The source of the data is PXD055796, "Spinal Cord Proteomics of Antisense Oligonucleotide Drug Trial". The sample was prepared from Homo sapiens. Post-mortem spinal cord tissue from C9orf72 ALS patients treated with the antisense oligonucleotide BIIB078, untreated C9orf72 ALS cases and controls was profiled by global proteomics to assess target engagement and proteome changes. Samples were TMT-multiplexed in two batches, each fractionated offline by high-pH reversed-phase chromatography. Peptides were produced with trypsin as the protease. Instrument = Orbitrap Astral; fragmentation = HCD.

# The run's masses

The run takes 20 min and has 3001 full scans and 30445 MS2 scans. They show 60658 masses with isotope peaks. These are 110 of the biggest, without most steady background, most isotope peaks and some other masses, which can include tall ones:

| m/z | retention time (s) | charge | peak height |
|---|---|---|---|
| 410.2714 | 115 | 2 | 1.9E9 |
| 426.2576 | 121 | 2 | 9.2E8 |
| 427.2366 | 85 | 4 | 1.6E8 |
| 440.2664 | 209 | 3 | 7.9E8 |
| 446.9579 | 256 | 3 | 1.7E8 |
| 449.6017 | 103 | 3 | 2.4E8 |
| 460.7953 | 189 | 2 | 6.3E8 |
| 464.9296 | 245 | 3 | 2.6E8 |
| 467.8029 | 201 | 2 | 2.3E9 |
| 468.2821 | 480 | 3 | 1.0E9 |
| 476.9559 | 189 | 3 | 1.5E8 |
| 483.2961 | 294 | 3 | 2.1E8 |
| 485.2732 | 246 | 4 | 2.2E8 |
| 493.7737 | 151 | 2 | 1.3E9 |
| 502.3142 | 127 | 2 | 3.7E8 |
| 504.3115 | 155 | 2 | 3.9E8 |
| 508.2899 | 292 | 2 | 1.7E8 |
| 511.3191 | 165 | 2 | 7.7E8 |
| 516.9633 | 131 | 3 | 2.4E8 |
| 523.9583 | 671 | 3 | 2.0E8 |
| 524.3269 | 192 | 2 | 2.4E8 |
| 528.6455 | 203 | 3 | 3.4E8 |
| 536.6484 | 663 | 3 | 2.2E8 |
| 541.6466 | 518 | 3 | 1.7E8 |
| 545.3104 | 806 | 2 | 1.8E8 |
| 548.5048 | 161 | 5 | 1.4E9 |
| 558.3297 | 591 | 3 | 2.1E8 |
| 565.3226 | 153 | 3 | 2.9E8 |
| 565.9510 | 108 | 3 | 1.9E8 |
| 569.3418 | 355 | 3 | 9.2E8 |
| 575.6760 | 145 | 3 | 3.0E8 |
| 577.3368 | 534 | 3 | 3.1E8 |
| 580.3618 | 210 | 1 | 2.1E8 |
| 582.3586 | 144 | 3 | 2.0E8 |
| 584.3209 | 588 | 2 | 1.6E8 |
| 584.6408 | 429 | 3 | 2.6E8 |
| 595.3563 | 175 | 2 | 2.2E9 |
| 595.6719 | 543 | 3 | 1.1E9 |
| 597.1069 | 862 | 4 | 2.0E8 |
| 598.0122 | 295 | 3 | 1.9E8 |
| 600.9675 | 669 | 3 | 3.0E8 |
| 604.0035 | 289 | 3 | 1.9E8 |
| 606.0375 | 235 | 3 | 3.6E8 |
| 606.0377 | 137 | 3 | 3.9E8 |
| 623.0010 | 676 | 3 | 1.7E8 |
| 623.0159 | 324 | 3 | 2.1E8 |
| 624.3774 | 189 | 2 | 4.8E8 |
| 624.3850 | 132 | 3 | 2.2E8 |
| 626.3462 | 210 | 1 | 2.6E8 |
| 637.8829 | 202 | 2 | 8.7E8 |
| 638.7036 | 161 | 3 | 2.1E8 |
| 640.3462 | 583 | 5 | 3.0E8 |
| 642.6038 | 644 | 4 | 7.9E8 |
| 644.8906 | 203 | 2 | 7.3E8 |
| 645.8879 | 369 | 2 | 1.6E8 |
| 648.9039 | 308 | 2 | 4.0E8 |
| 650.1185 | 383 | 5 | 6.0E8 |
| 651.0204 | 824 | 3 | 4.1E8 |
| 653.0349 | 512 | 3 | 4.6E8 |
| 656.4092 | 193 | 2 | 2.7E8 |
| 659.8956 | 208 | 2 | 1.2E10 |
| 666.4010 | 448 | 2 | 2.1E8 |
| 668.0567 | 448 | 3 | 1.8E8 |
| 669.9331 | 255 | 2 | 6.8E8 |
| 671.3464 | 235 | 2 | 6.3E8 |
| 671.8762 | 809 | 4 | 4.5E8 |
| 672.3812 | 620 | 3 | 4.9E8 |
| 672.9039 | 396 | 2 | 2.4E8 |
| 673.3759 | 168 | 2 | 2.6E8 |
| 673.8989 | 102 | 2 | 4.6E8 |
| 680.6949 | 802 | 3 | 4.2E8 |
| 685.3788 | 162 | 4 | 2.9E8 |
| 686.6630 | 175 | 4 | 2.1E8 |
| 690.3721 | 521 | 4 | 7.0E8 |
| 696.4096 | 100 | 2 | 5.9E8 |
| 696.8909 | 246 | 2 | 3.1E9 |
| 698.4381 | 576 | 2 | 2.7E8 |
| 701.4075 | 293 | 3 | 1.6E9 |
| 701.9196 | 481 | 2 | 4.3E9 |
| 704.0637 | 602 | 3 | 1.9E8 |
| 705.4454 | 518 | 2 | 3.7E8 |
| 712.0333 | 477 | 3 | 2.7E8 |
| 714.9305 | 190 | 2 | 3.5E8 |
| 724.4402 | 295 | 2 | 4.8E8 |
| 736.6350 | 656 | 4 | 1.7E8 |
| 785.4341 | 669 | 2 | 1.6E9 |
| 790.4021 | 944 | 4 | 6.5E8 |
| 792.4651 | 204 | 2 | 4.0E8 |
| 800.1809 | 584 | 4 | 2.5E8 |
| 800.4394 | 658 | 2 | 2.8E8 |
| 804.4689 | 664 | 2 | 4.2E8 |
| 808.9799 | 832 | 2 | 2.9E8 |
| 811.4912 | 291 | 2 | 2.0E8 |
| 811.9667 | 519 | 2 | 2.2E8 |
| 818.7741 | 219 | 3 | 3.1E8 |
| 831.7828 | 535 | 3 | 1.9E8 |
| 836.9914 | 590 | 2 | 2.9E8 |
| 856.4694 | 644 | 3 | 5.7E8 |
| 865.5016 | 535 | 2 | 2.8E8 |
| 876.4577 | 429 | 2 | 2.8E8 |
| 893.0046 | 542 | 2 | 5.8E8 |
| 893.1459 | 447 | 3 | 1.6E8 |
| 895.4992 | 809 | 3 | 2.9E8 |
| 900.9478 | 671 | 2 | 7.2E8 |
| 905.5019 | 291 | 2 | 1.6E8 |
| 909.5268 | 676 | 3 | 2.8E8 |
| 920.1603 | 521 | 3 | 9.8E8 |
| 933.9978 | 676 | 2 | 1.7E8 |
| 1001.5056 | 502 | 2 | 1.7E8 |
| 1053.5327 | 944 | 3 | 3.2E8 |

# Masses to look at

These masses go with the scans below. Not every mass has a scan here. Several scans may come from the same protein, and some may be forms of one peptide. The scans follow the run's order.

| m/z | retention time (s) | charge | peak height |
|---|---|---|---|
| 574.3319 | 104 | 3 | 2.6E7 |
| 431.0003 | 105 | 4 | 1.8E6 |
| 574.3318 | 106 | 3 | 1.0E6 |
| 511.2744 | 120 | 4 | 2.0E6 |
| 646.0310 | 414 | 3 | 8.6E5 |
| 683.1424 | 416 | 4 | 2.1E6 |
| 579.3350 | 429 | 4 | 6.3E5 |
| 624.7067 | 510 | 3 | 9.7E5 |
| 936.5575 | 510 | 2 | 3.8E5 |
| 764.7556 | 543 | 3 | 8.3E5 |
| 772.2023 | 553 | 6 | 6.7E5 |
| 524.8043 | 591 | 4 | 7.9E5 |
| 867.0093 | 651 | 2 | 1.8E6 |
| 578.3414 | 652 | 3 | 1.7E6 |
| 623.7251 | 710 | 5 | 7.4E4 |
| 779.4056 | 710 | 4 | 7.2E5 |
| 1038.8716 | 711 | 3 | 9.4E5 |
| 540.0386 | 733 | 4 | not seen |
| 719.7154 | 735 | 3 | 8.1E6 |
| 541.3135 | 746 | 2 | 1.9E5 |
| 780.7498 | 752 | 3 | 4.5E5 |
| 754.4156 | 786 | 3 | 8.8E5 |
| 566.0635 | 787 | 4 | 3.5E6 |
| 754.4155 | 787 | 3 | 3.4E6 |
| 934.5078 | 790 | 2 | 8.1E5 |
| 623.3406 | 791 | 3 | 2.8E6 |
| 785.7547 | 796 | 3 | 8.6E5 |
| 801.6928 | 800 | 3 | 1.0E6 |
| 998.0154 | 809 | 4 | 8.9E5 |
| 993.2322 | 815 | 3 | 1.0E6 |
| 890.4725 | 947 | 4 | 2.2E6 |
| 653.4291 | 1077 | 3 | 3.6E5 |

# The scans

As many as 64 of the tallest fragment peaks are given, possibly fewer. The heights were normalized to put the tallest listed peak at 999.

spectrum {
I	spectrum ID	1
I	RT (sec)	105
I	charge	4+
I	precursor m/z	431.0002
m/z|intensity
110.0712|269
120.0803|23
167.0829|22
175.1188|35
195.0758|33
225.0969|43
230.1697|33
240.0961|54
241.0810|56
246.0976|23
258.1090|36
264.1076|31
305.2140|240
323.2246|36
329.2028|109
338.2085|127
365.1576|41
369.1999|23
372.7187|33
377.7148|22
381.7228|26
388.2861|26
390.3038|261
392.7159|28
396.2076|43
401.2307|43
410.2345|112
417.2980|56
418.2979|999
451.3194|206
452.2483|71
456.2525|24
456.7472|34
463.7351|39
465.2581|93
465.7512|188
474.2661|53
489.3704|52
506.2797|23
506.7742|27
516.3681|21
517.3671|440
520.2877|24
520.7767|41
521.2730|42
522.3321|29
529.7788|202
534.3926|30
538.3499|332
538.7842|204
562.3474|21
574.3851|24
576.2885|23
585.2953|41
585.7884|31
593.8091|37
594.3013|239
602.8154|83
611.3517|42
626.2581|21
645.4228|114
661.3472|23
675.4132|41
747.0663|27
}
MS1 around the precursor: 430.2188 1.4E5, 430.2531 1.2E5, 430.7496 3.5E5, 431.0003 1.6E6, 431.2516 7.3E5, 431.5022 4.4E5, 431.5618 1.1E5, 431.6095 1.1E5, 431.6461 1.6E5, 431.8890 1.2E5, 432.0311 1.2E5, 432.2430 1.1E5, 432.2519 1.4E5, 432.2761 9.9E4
Peaks accounted for:
* 451.32 = y1
* 538.35 = y2
* 675.41 = y3
* 338.21 = y3^2
* 381.72 = y4^2
* 410.23 = y5^2
* 474.27 = y6^2
* 538.78 = y7^2
* 602.82 = y8^2
* 418.30 = b1
* 517.37 = b2
* 645.42 = b3
* 329.20 = y3-H2O^2
* 372.72 = y4-H2O^2
* 401.23 = y5-H2O^2
* 465.26 = y6-H2O^2
* 465.75 = y6-NH3^2
* 529.78 = y7-H2O^2
* 593.81 = y8-H2O^2
* 594.30 = y8-NH3^2
* 390.30 = a1
* 489.37 = a2
* 225.10 = int(SH)
* 240.10 = int(QE-H2O)
* 258.11 = int(QE)
* 110.07 = immonium H
* 305.21 = tag ion
What it could be:
* [TMTpro]-LVQEQGSHSK[TMTpro] (99%)

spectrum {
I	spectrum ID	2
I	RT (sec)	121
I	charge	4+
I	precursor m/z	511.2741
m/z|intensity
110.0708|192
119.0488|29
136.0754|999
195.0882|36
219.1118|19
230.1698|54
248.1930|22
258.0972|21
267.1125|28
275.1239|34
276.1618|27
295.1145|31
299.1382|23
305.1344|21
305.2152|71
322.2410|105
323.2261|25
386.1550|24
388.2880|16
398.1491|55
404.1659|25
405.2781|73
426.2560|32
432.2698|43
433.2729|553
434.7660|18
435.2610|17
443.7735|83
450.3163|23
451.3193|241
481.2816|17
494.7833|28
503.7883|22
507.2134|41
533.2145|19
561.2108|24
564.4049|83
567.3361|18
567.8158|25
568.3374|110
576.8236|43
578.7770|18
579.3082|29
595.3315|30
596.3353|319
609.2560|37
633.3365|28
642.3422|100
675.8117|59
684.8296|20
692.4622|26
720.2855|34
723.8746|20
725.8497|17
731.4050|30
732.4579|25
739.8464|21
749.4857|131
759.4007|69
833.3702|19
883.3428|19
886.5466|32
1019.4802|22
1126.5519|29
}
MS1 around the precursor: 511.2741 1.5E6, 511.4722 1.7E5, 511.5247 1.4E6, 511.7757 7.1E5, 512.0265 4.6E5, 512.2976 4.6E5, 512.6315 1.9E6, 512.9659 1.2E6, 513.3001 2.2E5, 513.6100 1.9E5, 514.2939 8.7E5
Peaks accounted for:
* 451.32 = y1
* 564.40 = y2
* 692.46 = y3
* 749.49 = y4
* 886.55 = y5
* 443.77 = y5^2
* 576.82 = y7^2
* 642.34 = y8^2
* 723.87 = y9^2
* 433.27 = b1
* 596.34 = b2
* 759.40 = b3
* 1019.48 = b5
* 578.78 = b6^2
* 675.81 = b8^2
* 739.85 = b9^2
* 732.46 = y4-NH3
* 435.26 = y5-NH3^2
* 503.79 = y6-NH3^2
* 567.82 = y7-H2O^2
* 633.34 = y8-H2O^2
* 579.31 = b2-NH3
* 405.28 = a1
* 568.34 = a2
* 731.41 = a3
* 195.09 = int(HG)
* 275.12 = int(HH)
* 386.16 = int(EHH-H2O)
* 398.15 = int(MEH)
* 404.17 = int(EHH)
* 561.21 = int(YMEH)
* 110.07 = immonium H
* 136.08 = immonium Y
* 305.22 = tag ion
What it could be:
* [TMTpro]-QYYMEHHGQLK[TMTpro] (99%)

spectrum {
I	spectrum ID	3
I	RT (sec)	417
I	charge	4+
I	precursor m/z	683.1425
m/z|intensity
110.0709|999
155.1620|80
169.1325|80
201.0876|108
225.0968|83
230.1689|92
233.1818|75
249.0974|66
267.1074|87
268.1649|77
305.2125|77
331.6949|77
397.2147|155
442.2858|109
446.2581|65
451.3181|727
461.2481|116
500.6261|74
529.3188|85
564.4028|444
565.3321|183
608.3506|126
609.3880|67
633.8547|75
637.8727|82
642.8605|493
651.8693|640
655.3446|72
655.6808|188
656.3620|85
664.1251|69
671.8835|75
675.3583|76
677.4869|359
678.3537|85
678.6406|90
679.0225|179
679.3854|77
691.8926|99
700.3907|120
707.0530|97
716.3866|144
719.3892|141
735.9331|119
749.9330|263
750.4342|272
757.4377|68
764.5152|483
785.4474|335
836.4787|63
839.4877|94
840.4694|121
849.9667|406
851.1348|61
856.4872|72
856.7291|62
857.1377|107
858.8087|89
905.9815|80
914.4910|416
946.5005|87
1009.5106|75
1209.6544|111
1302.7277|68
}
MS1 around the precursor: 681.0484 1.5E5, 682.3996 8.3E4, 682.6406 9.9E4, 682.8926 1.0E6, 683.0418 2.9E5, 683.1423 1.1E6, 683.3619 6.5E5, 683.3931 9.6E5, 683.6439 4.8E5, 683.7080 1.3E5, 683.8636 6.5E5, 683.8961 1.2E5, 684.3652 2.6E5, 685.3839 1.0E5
Peaks accounted for:
* 451.32 = y1
* 564.40 = y2
* 677.49 = y3
* 764.52 = y4
* 757.44 = y11^2
* 529.32 = b7^2
* 608.35 = b9^2
* 1302.73 = b10
* 651.87 = b10^2
* 700.39 = b11^2
* 749.93 = b12^2
* 785.45 = b13^2
* 849.97 = b14^2
* 914.49 = b15^2
* 655.68 = b16^3
* 442.29 = y5-H2O^2
* 642.86 = b10-H2O^2
* 905.98 = b15-NH3^2
* 678.64 = p-NH3^4
* 201.09 = int(AE)
* 225.10 = int(HS)
* 249.10 = int(EH-H2O)
* 267.11 = int(EH)
* 268.16 = int(PVA)
* 110.07 = immonium H
* 305.21 = tag ion
* 750.43 = b12^2 iso1
What it could be:
* [TMTpro]-RLPEGISASSPVAEEHSLIK[TMTpro] at M+1 (99%)

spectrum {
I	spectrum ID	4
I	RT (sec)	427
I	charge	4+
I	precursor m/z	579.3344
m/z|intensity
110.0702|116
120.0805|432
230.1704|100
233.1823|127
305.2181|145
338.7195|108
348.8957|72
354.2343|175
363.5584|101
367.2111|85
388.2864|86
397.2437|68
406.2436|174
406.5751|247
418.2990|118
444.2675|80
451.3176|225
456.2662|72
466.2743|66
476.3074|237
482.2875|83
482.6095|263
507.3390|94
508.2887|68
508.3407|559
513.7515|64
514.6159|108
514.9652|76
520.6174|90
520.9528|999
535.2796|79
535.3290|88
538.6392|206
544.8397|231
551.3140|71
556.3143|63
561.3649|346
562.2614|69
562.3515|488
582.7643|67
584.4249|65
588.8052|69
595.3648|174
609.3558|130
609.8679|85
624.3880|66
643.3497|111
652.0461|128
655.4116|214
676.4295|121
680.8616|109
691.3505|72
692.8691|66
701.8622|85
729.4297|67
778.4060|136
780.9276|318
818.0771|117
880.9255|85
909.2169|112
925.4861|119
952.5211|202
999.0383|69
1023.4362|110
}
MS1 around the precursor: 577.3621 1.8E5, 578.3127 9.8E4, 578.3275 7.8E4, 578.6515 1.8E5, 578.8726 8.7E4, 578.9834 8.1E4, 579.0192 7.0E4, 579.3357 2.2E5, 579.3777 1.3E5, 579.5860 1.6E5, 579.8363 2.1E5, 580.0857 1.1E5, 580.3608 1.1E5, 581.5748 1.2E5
Peaks accounted for:
* 451.32 = y1
* 508.34 = y2
* 655.41 = y3
* 476.31 = b3^2
* 544.84 = b4^2
* 363.56 = b4^3
* 609.36 = b5^2
* 406.58 = b5^3
* 444.27 = b6^3
* 482.61 = b7^3
* 780.93 = b8^2
* 520.95 = b8^3
* 110.07 = immonium H
* 120.08 = immonium F
What it could be:
* [TMTpro]-K[TMTpro]VDHELDDVFGK[TMTpro] (99%)

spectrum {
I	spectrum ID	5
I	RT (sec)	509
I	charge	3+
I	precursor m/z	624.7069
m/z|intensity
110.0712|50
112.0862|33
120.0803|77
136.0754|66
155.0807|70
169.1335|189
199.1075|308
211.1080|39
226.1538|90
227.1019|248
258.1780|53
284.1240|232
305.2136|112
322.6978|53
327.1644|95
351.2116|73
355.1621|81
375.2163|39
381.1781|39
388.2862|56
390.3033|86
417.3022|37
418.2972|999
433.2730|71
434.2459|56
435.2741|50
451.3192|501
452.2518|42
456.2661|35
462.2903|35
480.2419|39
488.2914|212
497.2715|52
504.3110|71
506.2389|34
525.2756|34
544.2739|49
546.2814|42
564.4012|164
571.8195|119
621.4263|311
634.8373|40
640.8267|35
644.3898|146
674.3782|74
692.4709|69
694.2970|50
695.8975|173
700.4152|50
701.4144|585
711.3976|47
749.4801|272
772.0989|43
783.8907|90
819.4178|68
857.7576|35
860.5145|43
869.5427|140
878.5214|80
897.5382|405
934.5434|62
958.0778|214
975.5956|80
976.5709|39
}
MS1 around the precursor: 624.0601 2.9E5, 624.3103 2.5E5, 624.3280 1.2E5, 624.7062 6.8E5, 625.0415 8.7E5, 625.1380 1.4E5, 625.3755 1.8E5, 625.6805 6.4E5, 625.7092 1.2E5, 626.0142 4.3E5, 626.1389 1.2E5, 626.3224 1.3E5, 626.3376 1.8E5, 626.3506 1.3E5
Peaks accounted for:
* 451.32 = y1
* 564.40 = y2
* 621.43 = y3
* 692.47 = y4
* 749.48 = y5
* 878.52 = y6
* 975.60 = y7
* 488.29 = y7^2
* 418.30 = b1
* 644.39 = b3
* 701.41 = b4
* 897.54 = b6
* 860.51 = y6-H2O
* 976.57 = b7-H2O
* 390.30 = a1
* 869.54 = a6
* 155.08 = int(GP)
* 199.11 = int(PE-CO)
* 227.10 = int(PE)
* 284.12 = int(PEG)
* 355.16 = int(PEGA)
* 381.18 = int(PEGP)
* 480.24 = int(PEGPV)
* 305.21 = tag ion
What it could be:
* [TMTpro]-LPEGPVPEGAGLK[TMTpro] (99%)

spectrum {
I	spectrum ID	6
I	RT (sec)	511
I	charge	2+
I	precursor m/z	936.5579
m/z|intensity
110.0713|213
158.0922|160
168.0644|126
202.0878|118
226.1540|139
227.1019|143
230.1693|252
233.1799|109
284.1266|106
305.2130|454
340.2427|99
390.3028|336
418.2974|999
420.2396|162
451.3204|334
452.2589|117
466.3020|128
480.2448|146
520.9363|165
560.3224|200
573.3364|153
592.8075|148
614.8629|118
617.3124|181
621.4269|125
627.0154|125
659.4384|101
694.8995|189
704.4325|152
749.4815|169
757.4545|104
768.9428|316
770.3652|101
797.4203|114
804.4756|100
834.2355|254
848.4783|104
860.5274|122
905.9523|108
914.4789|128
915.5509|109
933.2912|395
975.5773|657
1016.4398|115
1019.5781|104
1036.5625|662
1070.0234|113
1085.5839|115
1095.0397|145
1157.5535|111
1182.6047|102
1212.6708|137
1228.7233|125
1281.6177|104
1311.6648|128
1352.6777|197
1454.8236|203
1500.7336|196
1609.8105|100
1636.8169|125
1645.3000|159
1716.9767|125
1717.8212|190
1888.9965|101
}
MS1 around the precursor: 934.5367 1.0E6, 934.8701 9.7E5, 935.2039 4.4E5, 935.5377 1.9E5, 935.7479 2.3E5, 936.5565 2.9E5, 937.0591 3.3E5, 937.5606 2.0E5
Same neutral mass as scan 5, in a different charge state and at about the same time. Shared peaks include that scan's b1, y1, y3, y5 and y7.
Peaks accounted for:
* 451.32 = y1
* 621.43 = y3
* 749.48 = y5
* 975.58 = y7
* 1228.72 = y10
* 614.86 = y10^2
* 1454.82 = y12
* 418.30 = b1
* 860.53 = y6-H2O
* 390.30 = a1
* 284.13 = int(PEG)
* 480.24 = int(PEGPV)
* 305.21 = tag ion
What it could be:
* [TMTpro]-LPEGPVPEGAGLK[TMTpro] (99%)

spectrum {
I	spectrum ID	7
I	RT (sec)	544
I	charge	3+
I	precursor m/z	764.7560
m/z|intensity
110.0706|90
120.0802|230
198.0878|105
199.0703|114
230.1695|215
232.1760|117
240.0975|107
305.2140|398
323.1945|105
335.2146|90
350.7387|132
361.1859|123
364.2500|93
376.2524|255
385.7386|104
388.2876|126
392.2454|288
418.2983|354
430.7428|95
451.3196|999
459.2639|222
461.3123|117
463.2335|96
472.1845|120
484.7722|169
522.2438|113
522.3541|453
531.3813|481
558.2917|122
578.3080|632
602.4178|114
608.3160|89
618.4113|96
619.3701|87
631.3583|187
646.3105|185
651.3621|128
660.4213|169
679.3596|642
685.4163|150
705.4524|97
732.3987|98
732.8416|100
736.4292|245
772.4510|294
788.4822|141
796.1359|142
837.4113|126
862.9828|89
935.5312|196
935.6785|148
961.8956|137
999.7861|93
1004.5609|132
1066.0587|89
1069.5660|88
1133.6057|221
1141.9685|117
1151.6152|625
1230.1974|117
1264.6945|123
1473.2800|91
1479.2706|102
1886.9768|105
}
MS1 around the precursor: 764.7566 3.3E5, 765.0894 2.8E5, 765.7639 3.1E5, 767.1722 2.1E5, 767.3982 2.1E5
Peaks accounted for:
* 451.32 = y1
* 522.35 = y2
* 685.42 = y3
* 772.45 = y4
* 679.36 = y9^2
* 418.30 = b1
* 531.38 = b2
* 618.41 = b3
* 705.45 = b4
* 935.53 = b6
* 1151.62 = b8
* 1264.69 = b9
* 788.48 = b5-H2O
* 1004.56 = b7-H2O
* 1133.61 = b8-H2O
* 305.21 = tag ion
What it could be:
* [TMTpro]-LISSTESELQQSYAK[TMTpro] (99%)

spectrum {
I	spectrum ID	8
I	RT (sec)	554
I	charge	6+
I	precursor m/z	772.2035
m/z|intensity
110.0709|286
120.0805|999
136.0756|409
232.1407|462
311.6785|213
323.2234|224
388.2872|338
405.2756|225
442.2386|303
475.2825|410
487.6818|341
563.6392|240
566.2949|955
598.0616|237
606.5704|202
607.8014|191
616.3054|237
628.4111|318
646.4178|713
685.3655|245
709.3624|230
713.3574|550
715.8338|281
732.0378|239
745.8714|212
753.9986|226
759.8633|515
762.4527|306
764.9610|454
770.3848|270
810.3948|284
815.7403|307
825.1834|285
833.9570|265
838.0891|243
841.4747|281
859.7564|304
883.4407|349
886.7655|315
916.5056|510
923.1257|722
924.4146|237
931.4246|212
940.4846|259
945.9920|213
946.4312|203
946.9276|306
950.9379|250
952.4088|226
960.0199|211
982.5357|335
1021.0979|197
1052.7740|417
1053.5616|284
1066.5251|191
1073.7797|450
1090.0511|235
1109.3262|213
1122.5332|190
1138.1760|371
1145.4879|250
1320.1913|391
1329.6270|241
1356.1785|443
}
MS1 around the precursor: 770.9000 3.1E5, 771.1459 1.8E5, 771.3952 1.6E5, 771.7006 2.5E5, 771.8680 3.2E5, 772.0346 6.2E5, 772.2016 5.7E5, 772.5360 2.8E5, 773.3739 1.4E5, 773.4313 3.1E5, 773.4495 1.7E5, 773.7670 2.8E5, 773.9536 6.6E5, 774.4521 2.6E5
Peaks accounted for:
* 232.14 = y2
* 628.41 = y6
* 916.51 = y8
* 1053.56 = y9
* 566.29 = b2
* 713.36 = b3
* 940.48 = b6
* 1090.05 = b15^2
* 815.74 = b17^3
* 1329.63 = b19-NH3^2
* 685.37 = a3
* 646.42 = int(GGVK[TMTpro])
* 110.07 = immonium H
* 120.08 = immonium F
What it could be:
* [TMTpro]-TC[Carbamidomethyl]FLGGVK[TMTpro]PEGHGDDHEMVNMEFTC[Carbamidomethyl]DHC[Carbamidomethyl]QGLIIGR at M+3 (90%)

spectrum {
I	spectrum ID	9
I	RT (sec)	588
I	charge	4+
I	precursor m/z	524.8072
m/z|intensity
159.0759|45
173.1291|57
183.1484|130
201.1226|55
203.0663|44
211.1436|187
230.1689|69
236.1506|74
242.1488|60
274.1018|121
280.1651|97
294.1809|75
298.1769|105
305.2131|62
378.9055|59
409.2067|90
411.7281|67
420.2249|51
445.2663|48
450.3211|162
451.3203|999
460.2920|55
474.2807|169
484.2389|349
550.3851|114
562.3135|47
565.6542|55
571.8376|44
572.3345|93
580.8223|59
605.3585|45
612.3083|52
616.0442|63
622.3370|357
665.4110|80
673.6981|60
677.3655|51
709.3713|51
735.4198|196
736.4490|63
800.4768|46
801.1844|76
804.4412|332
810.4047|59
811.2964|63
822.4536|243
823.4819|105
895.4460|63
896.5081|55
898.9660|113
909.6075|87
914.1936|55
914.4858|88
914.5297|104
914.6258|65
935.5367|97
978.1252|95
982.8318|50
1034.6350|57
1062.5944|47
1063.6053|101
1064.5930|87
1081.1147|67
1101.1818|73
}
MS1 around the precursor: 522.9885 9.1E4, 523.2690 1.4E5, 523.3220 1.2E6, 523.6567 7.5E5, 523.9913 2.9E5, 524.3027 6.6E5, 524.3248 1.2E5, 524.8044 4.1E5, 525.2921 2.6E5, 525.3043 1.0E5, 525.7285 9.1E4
Peaks accounted for:
* 451.32 = y1
* 550.39 = y2
* 665.41 = y3
* 736.45 = y4
* 823.48 = y5
* 622.34 = b3
* 735.42 = b4
* 822.45 = b5
* 935.54 = b6
* 1063.61 = b7
* 572.33 = y8-H2O^2
* 804.44 = b5-H2O
* 159.08 = int(SA)
* 173.13 = int(LS-CO)
* 183.15 = int(PL-CO)
* 201.12 = int(LS)
* 211.14 = int(PL)
* 242.15 = int(IQ)
* 274.10 = int(SAD)
* 280.17 = int(PLS-H2O)
* 298.18 = int(PLS)
* 484.24 = int(PLSAD)
* 305.21 = tag ion
What it could be:
* [TMTpro]-TTDLSIQPLSADVK[TMTpro] (99%)

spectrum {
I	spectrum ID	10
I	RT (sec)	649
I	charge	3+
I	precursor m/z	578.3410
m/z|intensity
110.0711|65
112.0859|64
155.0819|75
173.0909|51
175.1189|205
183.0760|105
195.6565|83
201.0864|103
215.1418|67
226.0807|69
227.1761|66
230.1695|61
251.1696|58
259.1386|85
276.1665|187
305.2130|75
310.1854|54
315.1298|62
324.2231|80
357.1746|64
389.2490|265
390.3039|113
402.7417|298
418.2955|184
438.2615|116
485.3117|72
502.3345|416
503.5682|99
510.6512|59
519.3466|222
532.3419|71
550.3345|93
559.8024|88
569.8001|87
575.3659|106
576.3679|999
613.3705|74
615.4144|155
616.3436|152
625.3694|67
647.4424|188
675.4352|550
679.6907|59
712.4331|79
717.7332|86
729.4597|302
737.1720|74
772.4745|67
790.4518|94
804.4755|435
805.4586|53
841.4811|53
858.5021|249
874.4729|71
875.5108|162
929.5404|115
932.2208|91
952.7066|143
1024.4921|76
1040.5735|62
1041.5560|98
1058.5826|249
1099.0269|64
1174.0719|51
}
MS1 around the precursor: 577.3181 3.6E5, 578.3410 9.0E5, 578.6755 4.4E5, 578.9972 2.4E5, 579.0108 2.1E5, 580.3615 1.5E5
Peaks accounted for:
* 175.12 = y1
* 276.17 = y2
* 389.25 = y3
* 502.33 = y4
* 615.41 = y5
* 729.46 = y6
* 858.50 = y7
* 929.54 = y8
* 1058.58 = y9
* 418.30 = b1
* 519.35 = b2
* 576.37 = b3
* 675.44 = b4
* 804.48 = b5
* 875.51 = b6
* 259.14 = y2-NH3
* 485.31 = y4-NH3
* 712.43 = y6-NH3
* 841.48 = y7-NH3
* 1040.57 = y9-H2O
* 1041.56 = y9-NH3
* 390.30 = a1
* 647.44 = a4
* 173.09 = int(EA-CO)
* 183.08 = int(EA-H2O)
* 201.09 = int(EA)
* 227.18 = int(LL)
* 315.13 = int(AEN)
* 357.17 = int(ENL)
* 112.09 = immonium R-NH3
* 305.21 = tag ion
What it could be:
* [TMTpro]-ITGVEAENLLLTR (99%)

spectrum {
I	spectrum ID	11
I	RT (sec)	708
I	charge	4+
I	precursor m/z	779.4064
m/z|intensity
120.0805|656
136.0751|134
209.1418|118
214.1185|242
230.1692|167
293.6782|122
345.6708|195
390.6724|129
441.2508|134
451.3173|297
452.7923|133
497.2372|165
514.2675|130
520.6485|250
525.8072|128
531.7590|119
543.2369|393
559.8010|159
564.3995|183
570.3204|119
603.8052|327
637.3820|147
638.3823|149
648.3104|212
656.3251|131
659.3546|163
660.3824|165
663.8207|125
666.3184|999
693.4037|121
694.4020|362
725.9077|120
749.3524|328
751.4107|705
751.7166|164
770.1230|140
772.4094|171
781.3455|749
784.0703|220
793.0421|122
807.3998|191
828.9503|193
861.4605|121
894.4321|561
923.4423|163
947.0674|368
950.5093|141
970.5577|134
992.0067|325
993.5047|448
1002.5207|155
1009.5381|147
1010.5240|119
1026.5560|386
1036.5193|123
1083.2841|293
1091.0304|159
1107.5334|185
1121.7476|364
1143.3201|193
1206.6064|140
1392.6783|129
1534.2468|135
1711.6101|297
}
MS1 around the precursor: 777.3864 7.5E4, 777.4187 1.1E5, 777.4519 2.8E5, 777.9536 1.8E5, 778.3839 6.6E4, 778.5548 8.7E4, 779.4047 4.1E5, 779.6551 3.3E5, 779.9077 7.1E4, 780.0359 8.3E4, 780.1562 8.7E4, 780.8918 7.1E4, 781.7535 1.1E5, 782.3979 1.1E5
Peaks accounted for:
* 451.32 = y1
* 637.38 = y3
* 694.40 = y4
* 1026.56 = y8
* 570.32 = y9^2
* 781.35 = b5
* 894.43 = b6
* 993.50 = b7
* 1107.53 = b8
* 1206.61 = b9
* 1009.54 = y8-NH3
* 543.24 = int(PTSGAE)
* 120.08 = immonium F
What it could be:
* [TMTpro]-GSDC[Carbamidomethyl]GIVNVNIPTSGAEIGGAFGGEK[TMTpro] (90%)

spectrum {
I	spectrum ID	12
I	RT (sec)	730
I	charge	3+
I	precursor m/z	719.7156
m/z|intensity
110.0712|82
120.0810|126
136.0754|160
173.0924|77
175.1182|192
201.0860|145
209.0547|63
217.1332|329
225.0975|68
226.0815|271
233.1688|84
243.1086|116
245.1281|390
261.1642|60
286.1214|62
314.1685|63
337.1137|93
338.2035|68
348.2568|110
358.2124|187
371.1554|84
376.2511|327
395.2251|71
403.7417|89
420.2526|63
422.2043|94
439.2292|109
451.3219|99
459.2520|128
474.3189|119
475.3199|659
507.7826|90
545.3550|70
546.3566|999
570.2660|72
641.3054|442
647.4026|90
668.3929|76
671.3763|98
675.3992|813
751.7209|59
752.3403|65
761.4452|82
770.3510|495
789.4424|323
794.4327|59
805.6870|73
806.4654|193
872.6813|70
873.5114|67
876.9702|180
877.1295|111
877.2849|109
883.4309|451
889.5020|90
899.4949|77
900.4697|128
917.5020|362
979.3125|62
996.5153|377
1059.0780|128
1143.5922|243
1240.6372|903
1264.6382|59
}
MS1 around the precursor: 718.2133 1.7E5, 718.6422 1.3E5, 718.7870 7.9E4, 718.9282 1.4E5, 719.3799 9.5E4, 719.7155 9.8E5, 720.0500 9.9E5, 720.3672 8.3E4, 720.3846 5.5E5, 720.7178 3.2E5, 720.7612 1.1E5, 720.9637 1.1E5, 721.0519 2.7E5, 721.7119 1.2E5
Peaks accounted for:
* 175.12 = y1
* 439.23 = y3
* 570.27 = y4
* 641.31 = y5
* 770.35 = y6
* 883.43 = y7
* 996.52 = y8
* 1143.59 = y9
* 1240.64 = y10
* 376.25 = b1
* 475.32 = b2
* 546.36 = b3
* 675.40 = b4
* 789.44 = b5
* 917.50 = b6
* 422.20 = y3-NH3
* 752.34 = y6-H2O
* 899.49 = b6-H2O
* 900.47 = b6-NH3
* 348.26 = a1
* 647.40 = a4
* 761.45 = a5
* 889.50 = a6
* 173.09 = int(AE-CO)
* 201.09 = int(AE)
* 217.13 = int(PF-CO)
* 243.11 = int(NQ)
* 245.13 = int(PF)
* 314.17 = int(IEA)
* 358.21 = int(PFL)
* 671.38 = int(PFLIEA)
* 120.08 = immonium F
* 136.08 = immonium Y
What it could be:
* [TMTpro]-AVAENQPFLIEAMTYR (99%)

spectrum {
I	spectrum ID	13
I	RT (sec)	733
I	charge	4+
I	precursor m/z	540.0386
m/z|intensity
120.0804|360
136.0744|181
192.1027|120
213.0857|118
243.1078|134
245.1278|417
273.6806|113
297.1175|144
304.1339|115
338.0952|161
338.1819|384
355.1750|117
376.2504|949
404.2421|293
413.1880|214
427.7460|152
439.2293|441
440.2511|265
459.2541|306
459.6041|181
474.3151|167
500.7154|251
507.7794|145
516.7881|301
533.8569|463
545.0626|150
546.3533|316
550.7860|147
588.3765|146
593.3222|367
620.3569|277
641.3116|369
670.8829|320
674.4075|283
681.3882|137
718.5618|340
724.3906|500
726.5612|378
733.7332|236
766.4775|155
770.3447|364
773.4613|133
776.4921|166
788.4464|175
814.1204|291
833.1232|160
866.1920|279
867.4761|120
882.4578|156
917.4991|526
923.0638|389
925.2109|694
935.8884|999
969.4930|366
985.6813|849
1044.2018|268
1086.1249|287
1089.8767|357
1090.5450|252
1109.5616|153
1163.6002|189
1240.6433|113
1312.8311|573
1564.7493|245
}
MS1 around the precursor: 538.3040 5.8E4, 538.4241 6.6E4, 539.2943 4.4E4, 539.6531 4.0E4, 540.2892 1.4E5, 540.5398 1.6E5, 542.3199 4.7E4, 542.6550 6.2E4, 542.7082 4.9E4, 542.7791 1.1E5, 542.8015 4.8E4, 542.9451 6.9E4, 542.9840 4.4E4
The same neutral mass as scan 12, in a different charge state and at about the same time. Shared peaks include that scan's b1, b3, b6, y3, y5, y6 and y10.
Peaks accounted for:
* 338.18 = y2
* 439.23 = y3
* 641.31 = y5
* 770.34 = y6
* 1240.64 = y10
* 376.25 = b1
* 546.35 = b3
* 917.50 = b6
* 882.46 = y15-H2O^2
* 304.13 = int(AMT)
* 120.08 = immonium F
* 136.07 = immonium Y
What it could be:
* [TMTpro]-AVAENQPFLIEAMTYR (90%)

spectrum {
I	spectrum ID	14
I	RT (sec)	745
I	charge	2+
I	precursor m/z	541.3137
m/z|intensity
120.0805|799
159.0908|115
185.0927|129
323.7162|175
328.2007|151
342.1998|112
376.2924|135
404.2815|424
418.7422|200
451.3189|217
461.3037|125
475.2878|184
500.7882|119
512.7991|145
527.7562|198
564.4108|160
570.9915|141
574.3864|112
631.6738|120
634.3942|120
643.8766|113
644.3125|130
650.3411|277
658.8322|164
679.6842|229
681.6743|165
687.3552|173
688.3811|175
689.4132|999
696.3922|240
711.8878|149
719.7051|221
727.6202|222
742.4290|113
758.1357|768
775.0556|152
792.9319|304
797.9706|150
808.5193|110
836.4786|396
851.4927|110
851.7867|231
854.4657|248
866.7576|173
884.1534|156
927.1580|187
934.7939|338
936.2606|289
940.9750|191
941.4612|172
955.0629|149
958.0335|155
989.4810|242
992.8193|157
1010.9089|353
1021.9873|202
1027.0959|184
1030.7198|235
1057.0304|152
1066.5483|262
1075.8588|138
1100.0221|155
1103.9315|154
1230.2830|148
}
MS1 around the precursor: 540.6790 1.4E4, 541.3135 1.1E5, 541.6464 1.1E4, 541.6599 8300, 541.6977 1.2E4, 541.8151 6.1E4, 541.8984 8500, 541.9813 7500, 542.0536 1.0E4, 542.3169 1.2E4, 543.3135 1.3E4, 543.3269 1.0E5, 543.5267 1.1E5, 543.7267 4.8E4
Peaks accounted for:
* 404.28 = b1
* 461.30 = b2
* 574.39 = b3
* 689.41 = b4
* 836.48 = b5
* 120.08 = immonium F
What it could be:
* [TMTpro]-VGIDFLN (90%)

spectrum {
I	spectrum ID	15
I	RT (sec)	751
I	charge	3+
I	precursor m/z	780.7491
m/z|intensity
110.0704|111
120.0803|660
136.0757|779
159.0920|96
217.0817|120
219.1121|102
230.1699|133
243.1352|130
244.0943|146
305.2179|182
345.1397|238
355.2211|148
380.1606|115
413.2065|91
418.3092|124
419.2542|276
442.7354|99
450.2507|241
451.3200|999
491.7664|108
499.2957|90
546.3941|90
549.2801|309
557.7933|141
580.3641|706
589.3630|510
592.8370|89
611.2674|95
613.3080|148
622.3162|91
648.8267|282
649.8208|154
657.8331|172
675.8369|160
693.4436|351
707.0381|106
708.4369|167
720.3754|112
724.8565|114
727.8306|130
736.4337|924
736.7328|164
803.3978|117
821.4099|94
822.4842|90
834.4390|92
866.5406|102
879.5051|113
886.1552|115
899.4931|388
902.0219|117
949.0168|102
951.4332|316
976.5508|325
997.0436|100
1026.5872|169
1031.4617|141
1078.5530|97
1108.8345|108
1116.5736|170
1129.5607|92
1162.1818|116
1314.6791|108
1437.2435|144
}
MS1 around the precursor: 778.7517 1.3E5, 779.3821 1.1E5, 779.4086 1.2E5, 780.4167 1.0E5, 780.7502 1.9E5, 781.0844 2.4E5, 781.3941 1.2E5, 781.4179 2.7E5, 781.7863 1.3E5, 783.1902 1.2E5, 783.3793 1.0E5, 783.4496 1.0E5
Peaks accounted for:
* 451.32 = y1
* 580.36 = y2
* 693.44 = y3
* 822.48 = y4
* 879.51 = y5
* 1026.59 = y6
* 419.25 = b1
* 589.36 = b3
* 736.43 = b4
* 899.49 = b5
* 1314.68 = b9
* 708.44 = a4
* 217.08 = int(TD)
* 219.11 = int(AF)
* 243.14 = int(EL)
* 244.09 = int(DQ)
* 345.14 = int(TDQ)
* 120.08 = immonium F
* 136.08 = immonium Y
What it could be:
* [TMTpro]-NLGFYTDQAFGELEK[TMTpro] (99%)

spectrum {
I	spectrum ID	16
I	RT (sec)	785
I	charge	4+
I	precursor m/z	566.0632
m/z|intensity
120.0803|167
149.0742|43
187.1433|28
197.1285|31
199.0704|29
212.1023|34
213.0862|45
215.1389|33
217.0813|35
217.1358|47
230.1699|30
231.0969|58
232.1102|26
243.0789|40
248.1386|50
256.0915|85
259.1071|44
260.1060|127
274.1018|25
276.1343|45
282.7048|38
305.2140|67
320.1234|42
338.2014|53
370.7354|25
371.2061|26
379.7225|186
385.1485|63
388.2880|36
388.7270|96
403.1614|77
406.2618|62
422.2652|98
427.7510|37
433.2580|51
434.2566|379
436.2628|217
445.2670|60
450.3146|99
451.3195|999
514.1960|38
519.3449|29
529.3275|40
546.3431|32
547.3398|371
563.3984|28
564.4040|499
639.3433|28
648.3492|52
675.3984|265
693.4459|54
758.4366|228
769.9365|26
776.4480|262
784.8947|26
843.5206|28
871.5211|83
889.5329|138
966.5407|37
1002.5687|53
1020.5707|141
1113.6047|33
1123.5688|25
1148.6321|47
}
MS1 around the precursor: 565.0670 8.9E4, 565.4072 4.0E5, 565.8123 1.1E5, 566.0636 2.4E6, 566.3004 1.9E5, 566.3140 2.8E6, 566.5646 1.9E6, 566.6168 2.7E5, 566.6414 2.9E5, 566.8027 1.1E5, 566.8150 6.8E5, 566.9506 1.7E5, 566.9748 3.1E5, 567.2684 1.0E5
Peaks accounted for:
* 451.32 = y1
* 564.40 = y2
* 282.70 = y2^2
* 693.45 = y3
* 966.54 = y6
* 1113.60 = y7
* 434.26 = b1
* 547.34 = b2
* 675.40 = b3
* 776.45 = b4
* 889.53 = b5
* 1020.57 = b6
* 1148.63 = b7
* 529.33 = b2-H2O
* 758.44 = b4-H2O
* 871.52 = b5-H2O
* 1002.57 = b6-H2O
* 406.26 = a1
* 519.34 = a2
* 187.14 = int(TL-CO)
* 197.13 = int(TL-H2O)
* 199.07 = int(DT-H2O)
* 213.09 = int(TE-H2O)
* 215.14 = int(TL)
* 217.08 = int(DT)
* 231.10 = int(TE)
* 232.11 = int(MQ-CO)
* 248.14 = int(QF-CO)
* 256.09 = int(GDT-H2O)
* 260.11 = int(MQ)
* 274.10 = int(GDT)
* 276.13 = int(QF)
* 320.12 = int(FGD)
* 120.08 = immonium F
* 305.21 = tag ion
What it could be:
* [TMTpro]-EIQTLMQFGDTEIK[TMTpro] (99%)

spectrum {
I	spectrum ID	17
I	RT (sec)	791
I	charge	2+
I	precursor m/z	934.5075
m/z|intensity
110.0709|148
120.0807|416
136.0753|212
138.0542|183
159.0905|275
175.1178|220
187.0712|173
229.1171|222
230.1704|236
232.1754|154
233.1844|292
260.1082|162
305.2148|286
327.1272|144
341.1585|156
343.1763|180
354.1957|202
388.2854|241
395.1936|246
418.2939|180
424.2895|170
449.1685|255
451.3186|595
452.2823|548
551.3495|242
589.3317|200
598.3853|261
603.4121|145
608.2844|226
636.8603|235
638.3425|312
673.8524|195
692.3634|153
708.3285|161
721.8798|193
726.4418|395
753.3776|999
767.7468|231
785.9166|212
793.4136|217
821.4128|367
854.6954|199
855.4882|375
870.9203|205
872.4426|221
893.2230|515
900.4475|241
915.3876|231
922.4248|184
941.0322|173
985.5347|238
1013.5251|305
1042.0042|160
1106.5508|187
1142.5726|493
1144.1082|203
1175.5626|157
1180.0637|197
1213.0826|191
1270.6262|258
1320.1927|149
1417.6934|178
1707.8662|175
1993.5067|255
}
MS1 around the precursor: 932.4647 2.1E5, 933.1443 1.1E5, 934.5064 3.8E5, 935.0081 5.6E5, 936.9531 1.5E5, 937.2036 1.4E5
Peaks accounted for:
* 451.32 = y1
* 598.39 = y2
* 726.44 = y3
* 855.49 = y4
* 452.28 = b1
* 638.34 = b3
* 753.38 = b4
* 900.45 = b5
* 1013.53 = b6
* 1142.57 = b7
* 1270.63 = b8
* 1417.69 = b9
* 424.29 = a1
* 872.44 = a5
* 985.53 = a6
* 449.17 = int(GEDF)
* 120.08 = immonium F
* 305.21 = tag ion
What it could be:
* [TMTpro]-FGEDFIEQFK[TMTpro] (99%)

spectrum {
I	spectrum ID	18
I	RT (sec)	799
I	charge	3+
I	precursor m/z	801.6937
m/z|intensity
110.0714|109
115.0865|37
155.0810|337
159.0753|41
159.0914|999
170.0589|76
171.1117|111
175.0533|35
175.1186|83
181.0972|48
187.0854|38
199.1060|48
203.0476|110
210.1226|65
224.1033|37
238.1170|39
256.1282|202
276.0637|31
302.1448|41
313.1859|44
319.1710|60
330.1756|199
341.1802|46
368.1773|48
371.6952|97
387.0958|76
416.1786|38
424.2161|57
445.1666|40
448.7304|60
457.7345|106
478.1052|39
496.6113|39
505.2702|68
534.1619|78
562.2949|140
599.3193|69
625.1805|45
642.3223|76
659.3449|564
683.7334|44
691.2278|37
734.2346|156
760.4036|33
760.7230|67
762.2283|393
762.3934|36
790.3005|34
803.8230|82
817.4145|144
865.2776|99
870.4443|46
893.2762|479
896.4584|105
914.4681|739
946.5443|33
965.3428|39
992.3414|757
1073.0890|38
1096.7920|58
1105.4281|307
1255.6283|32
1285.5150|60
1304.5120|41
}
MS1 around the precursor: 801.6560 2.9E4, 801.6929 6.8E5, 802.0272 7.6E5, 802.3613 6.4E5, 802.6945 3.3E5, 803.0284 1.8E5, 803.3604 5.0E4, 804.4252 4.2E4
Peaks accounted for:
* 175.12 = y1
* 319.17 = y3
* 505.27 = y5
* 562.29 = y6
* 659.34 = y7
* 330.18 = y7^2
* 760.40 = y8
* 817.41 = y9
* 914.47 = y10
* 457.73 = y10^2
* 203.05 = b1
* 478.11 = b3
* 625.18 = b4
* 762.23 = b5
* 893.28 = b6
* 992.34 = b7
* 1105.43 = b8
* 302.14 = y3-NH3
* 642.32 = y7-NH3
* 371.70 = y8-H2O^2
* 896.46 = y10-H2O
* 448.73 = y10-H2O^2
* 1285.52 = b10-H2O
* 175.05 = a1
* 734.23 = a5
* 865.28 = a6
* 155.08 = int(PG)
* 159.08 = int(GT)
* 171.11 = int(PT-CO)
* 181.10 = int(PT-H2O)
* 199.11 = int(PT)
* 238.12 = int(PGT-H2O)
* 256.13 = int(PGT)
* 276.06 = int(DC[Carbamidomethyl])
* 341.18 = int(PGSV)
* 368.18 = int(HMV)
* 445.17 = int(C[Carbamidomethyl]FH)
* 110.07 = immonium H
* 159.09 = immonium W
What it could be:
* [Acetyl]-C[Carbamidomethyl]DC[Carbamidomethyl]FHMVLPTWPGTPGSVSGR (99%)

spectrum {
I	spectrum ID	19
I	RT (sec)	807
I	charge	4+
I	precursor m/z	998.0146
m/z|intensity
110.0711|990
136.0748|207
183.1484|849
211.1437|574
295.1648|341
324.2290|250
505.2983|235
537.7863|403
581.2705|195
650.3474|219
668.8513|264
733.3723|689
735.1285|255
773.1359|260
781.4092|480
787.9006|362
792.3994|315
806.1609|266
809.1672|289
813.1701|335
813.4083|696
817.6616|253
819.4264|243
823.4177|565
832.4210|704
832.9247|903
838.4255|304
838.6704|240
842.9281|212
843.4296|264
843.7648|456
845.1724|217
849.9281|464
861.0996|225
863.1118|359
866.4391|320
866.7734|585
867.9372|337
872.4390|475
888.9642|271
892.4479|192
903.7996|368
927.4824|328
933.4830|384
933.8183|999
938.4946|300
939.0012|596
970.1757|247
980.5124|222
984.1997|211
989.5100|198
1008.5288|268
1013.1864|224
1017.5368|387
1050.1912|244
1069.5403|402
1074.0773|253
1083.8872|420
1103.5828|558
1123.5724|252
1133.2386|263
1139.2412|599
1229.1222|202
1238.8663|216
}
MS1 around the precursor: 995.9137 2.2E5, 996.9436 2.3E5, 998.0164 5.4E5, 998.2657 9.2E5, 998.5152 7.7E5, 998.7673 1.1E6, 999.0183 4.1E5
Peaks accounted for:
* 295.16 = y2
* 505.30 = y4
* 650.35 = b3
* 537.79 = b7^2
* 668.85 = b9^2
* 733.37 = b10^2
* 832.42 = b12^2
* 888.96 = b13^2
* 938.49 = b14^2
* 1017.54 = b16^2
* 1074.08 = b17^2
* 819.43 = b20^3
* 933.48 = b24^3
* 823.42 = b12-H2O^2
* 980.51 = b15-NH3^2
* 1008.53 = b16-H2O^2
* 324.23 = int(PIL)
* 110.07 = immonium H
* 136.07 = immonium Y
* 832.92 = b12^2 iso1
* 933.82 = b24^3 iso1
* 939.00 = b14^2 iso1
What it could be:
* [TMTpro]-VMDRPGNYVEPTIVTGLGHDASIAHTETFAPILY (90%)

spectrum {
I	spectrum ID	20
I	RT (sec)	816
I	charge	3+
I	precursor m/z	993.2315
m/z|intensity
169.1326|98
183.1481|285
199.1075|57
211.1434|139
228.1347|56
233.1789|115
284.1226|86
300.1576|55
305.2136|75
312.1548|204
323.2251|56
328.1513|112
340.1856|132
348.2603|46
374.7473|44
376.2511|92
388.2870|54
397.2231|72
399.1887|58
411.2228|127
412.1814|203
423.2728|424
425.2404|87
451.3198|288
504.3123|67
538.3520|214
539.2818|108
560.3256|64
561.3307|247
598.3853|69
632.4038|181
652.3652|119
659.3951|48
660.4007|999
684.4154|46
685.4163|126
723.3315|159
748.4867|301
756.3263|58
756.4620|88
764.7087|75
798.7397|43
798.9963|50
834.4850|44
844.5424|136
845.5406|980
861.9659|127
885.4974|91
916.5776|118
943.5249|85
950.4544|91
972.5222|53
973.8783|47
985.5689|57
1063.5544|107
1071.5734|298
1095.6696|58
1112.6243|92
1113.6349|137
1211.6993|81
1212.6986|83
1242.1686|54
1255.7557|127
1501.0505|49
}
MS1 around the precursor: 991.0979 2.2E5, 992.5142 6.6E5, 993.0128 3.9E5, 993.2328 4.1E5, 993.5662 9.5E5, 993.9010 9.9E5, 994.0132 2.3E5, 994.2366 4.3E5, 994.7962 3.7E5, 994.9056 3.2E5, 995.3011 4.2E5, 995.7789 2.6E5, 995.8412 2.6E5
Peaks accounted for:
* 451.32 = y1
* 538.35 = y2
* 748.49 = y4
* 374.75 = y4^2
* 845.54 = y5
* 423.27 = y5^2
* 916.58 = y6
* 1255.76 = y9
* 376.25 = b1
* 504.31 = b3
* 561.33 = b4
* 660.40 = b5
* 1071.57 = b9
* 348.26 = a1
* 632.40 = a5
* 183.15 = int(LP-CO)
* 211.14 = int(LP)
* 228.13 = int(LN)
* 284.12 = int(PGE)
* 312.15 = int(PVD)
* 340.19 = int(PLE)
* 411.22 = int(PLEA)
* 412.18 = int(PGEQ)
* 425.24 = int(PVDL)
* 539.28 = int(PVDLN)
* 652.37 = int(PVDLNL)
* 305.21 = tag ion
What it could be:
* [TMTpro]-AGAGVPGEQPVDLNLPLEAPPISK[TMTpro] (99%)

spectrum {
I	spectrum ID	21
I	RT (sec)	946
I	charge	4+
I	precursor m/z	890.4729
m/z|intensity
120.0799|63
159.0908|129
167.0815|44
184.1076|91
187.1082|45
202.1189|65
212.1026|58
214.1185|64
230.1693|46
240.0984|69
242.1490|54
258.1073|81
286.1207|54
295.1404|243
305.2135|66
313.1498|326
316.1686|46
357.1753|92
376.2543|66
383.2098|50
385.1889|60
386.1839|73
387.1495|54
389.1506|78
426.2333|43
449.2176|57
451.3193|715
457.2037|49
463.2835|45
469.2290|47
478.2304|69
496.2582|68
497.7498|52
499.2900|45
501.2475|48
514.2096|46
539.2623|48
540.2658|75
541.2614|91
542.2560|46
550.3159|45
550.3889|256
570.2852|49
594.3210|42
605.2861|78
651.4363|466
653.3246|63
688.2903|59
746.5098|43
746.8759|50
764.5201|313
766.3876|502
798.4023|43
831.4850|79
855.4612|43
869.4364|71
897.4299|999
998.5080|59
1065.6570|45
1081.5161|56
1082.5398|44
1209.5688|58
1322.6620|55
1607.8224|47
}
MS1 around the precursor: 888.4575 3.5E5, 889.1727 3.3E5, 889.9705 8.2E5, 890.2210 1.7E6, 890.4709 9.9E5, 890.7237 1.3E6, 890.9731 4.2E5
Peaks accounted for:
* 451.32 = y1
* 550.39 = y2
* 651.44 = y3
* 764.52 = y4
* 1065.66 = y7
* 376.25 = b1
* 463.28 = b2
* 550.32 = b3
* 766.39 = b5
* 897.43 = b6
* 1081.52 = b8
* 1209.57 = b9
* 1322.66 = b10
* 1607.82 = b13
* 746.51 = y4-H2O
* 869.44 = a6
* 187.11 = int(SV)
* 214.12 = int(VN)
* 242.15 = int(QI)
* 295.14 = int(PSQ-H2O)
* 313.15 = int(PSQ)
* 357.18 = int(DQL)
* 426.23 = int(PSQI)
* 457.20 = int(NVDQ)
* 159.09 = immonium W
* 305.21 = tag ion
What it could be:
* [TMTpro]-ASSTDMPSQISVVNVDQLWEDSVLTVK[TMTpro] at M+2 (98%)

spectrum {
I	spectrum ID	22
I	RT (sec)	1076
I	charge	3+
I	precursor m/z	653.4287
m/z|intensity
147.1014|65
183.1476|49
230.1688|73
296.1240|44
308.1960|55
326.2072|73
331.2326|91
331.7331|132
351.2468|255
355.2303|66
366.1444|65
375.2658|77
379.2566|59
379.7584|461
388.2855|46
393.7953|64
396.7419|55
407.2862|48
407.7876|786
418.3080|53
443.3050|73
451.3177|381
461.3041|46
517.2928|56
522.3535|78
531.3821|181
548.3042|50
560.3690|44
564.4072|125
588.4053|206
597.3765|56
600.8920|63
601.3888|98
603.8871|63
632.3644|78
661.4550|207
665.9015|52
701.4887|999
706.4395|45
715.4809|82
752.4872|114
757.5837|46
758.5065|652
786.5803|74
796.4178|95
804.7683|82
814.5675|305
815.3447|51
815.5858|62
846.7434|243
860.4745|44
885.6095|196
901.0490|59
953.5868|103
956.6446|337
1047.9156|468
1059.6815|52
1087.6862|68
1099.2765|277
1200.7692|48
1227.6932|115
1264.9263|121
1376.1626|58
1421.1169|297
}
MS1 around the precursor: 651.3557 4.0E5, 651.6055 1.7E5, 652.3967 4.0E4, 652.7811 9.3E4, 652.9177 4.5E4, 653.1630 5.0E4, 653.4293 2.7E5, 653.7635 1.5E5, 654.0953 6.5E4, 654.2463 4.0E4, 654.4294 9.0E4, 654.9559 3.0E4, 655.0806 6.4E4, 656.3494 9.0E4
Peaks accounted for:
* 451.32 = y1
* 564.41 = y2
* 661.46 = y3
* 331.23 = y3^2
* 758.51 = y4
* 379.76 = y4^2
* 531.38 = b2
* 588.41 = b3
* 701.49 = b4
* 814.57 = b5
* 885.61 = b6
* 956.64 = b7
* 1087.69 = b8
* 1200.77 = b9
* 786.58 = a5
* 308.20 = int(LPP)
What it could be:
* [TMTpro]-ILGLLAAMLPPLK[TMTpro] (99%)

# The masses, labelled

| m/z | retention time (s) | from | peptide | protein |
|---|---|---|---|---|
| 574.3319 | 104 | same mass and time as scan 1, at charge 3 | [TMTpro]-LVQEQGSHSK[TMTpro] | MYH10 |
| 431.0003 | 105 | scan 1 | [TMTpro]-LVQEQGSHSK[TMTpro] | MYH10 |
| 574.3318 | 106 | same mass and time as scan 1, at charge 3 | [TMTpro]-LVQEQGSHSK[TMTpro] | MYH10 |
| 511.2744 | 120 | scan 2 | [TMTpro]-QYYMEHHGQLK[TMTpro] | PTPN11 (or a close relative) |
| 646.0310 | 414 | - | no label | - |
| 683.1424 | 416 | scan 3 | [TMTpro]-RLPEGISASSPVAEEHSLIK[TMTpro] at M+1 | DTNA |
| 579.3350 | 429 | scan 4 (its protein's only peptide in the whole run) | [TMTpro]-K[TMTpro]VDHELDDVFGK[TMTpro] | CYP4V2 (rests on one peptide) |
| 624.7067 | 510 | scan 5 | [TMTpro]-LPEGPVPEGAGLK[TMTpro] | AHNAK2 |
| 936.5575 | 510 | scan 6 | [TMTpro]-LPEGPVPEGAGLK[TMTpro] | AHNAK2 |
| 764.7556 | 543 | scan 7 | [TMTpro]-LISSTESELQQSYAK[TMTpro] | ZZEF1 |
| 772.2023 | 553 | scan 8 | [TMTpro]-TC[Carbamidomethyl]FLGGVK[TMTpro]PEGHGDDHEMVNMEFTC[Carbamidomethyl]DHC[Carbamidomethyl]QGLIIGR at M+3 | ZZEF1 |
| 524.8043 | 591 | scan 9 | [TMTpro]-TTDLSIQPLSADVK[TMTpro] | AHNAK2 |
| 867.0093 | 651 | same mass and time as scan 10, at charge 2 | [TMTpro]-ITGVEAENLLLTR | PTPN11 (or a close relative) |
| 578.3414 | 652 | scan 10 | [TMTpro]-ITGVEAENLLLTR | PTPN11 (or a close relative) |
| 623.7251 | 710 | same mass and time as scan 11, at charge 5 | [TMTpro]-GSDC[Carbamidomethyl]GIVNVNIPTSGAEIGGAFGGEK[TMTpro] | ALDH7A1 |
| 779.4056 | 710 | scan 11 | [TMTpro]-GSDC[Carbamidomethyl]GIVNVNIPTSGAEIGGAFGGEK[TMTpro] | ALDH7A1 |
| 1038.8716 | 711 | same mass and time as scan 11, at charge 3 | [TMTpro]-GSDC[Carbamidomethyl]GIVNVNIPTSGAEIGGAFGGEK[TMTpro] | ALDH7A1 |
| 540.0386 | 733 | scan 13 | [TMTpro]-AVAENQPFLIEAMTYR | BCKDHA |
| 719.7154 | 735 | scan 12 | [TMTpro]-AVAENQPFLIEAMTYR | BCKDHA |
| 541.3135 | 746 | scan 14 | [TMTpro]-VGIDFLN | HSPA12A |
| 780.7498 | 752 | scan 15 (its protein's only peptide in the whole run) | [TMTpro]-NLGFYTDQAFGELEK[TMTpro] | HERC1 (rests on one peptide) |
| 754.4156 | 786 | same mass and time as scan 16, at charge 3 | [TMTpro]-EIQTLMQFGDTEIK[TMTpro] | HSPA12A |
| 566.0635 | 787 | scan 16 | [TMTpro]-EIQTLMQFGDTEIK[TMTpro] | HSPA12A |
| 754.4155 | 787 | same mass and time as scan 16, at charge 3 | [TMTpro]-EIQTLMQFGDTEIK[TMTpro] | HSPA12A |
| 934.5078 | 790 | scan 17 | [TMTpro]-FGEDFIEQFK[TMTpro] | HSPA12A |
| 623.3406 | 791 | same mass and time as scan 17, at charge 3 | [TMTpro]-FGEDFIEQFK[TMTpro] | HSPA12A |
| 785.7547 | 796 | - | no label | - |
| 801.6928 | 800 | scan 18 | [Acetyl]-C[Carbamidomethyl]DC[Carbamidomethyl]FHMVLPTWPGTPGSVSGR | AHNAK2 |
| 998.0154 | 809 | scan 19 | [TMTpro]-VMDRPGNYVEPTIVTGLGHDASIAHTETFAPILY | ALDH7A1 |
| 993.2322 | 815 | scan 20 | [TMTpro]-AGAGVPGEQPVDLNLPLEAPPISK[TMTpro] | AHNAK2 |
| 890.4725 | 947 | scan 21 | [TMTpro]-ASSTDMPSQISVVNVDQLWEDSVLTVK[TMTpro] at M+2 | AHNAK2 |
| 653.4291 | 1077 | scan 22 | [TMTpro]-ILGLLAAMLPPLK[TMTpro] | ZZEF1 |

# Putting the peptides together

- Scans 2 and 10: 2 peptides of Isoform 2 of Tyrosine-protein phosphatase non-receptor type 11 (PTPN11, Q06124-1). These scans cover residues 11-23 and 79-89 of its 597 residues. Each could also come from a close relative.
- Scans 5, 6, 9, 18, 20 and 21: 5 peptides of Protein AHNAK2 (AHNAK2, Q8IVF2). These scans cover residues 2-22, 1396-1408, 2198-2211, 5359-5385 and 5439-5462 of its 5795 residues.
- Scans 7, 8 and 22: 3 peptides of Zinc finger ZZ-type and EF-hand domain-containing protein 1 (ZZEF1, O43149). These scans cover residues 1808-1842, 2089-2101 and 2567-2581 of its 2961 residues.
- Scans 11 and 19: 2 peptides of Alpha-aminoadipic semialdehyde dehydrogenase (ALDH7A1, P49419). These scans cover residues 401-434 and 475-500 of its 539 residues.
- Scans 14, 16 and 17: 3 peptides of Heat shock 70 kDa protein 12A (HSPA12A, O43301). These scans cover residues 363-372, 641-654 and 668-674 of its 675 residues.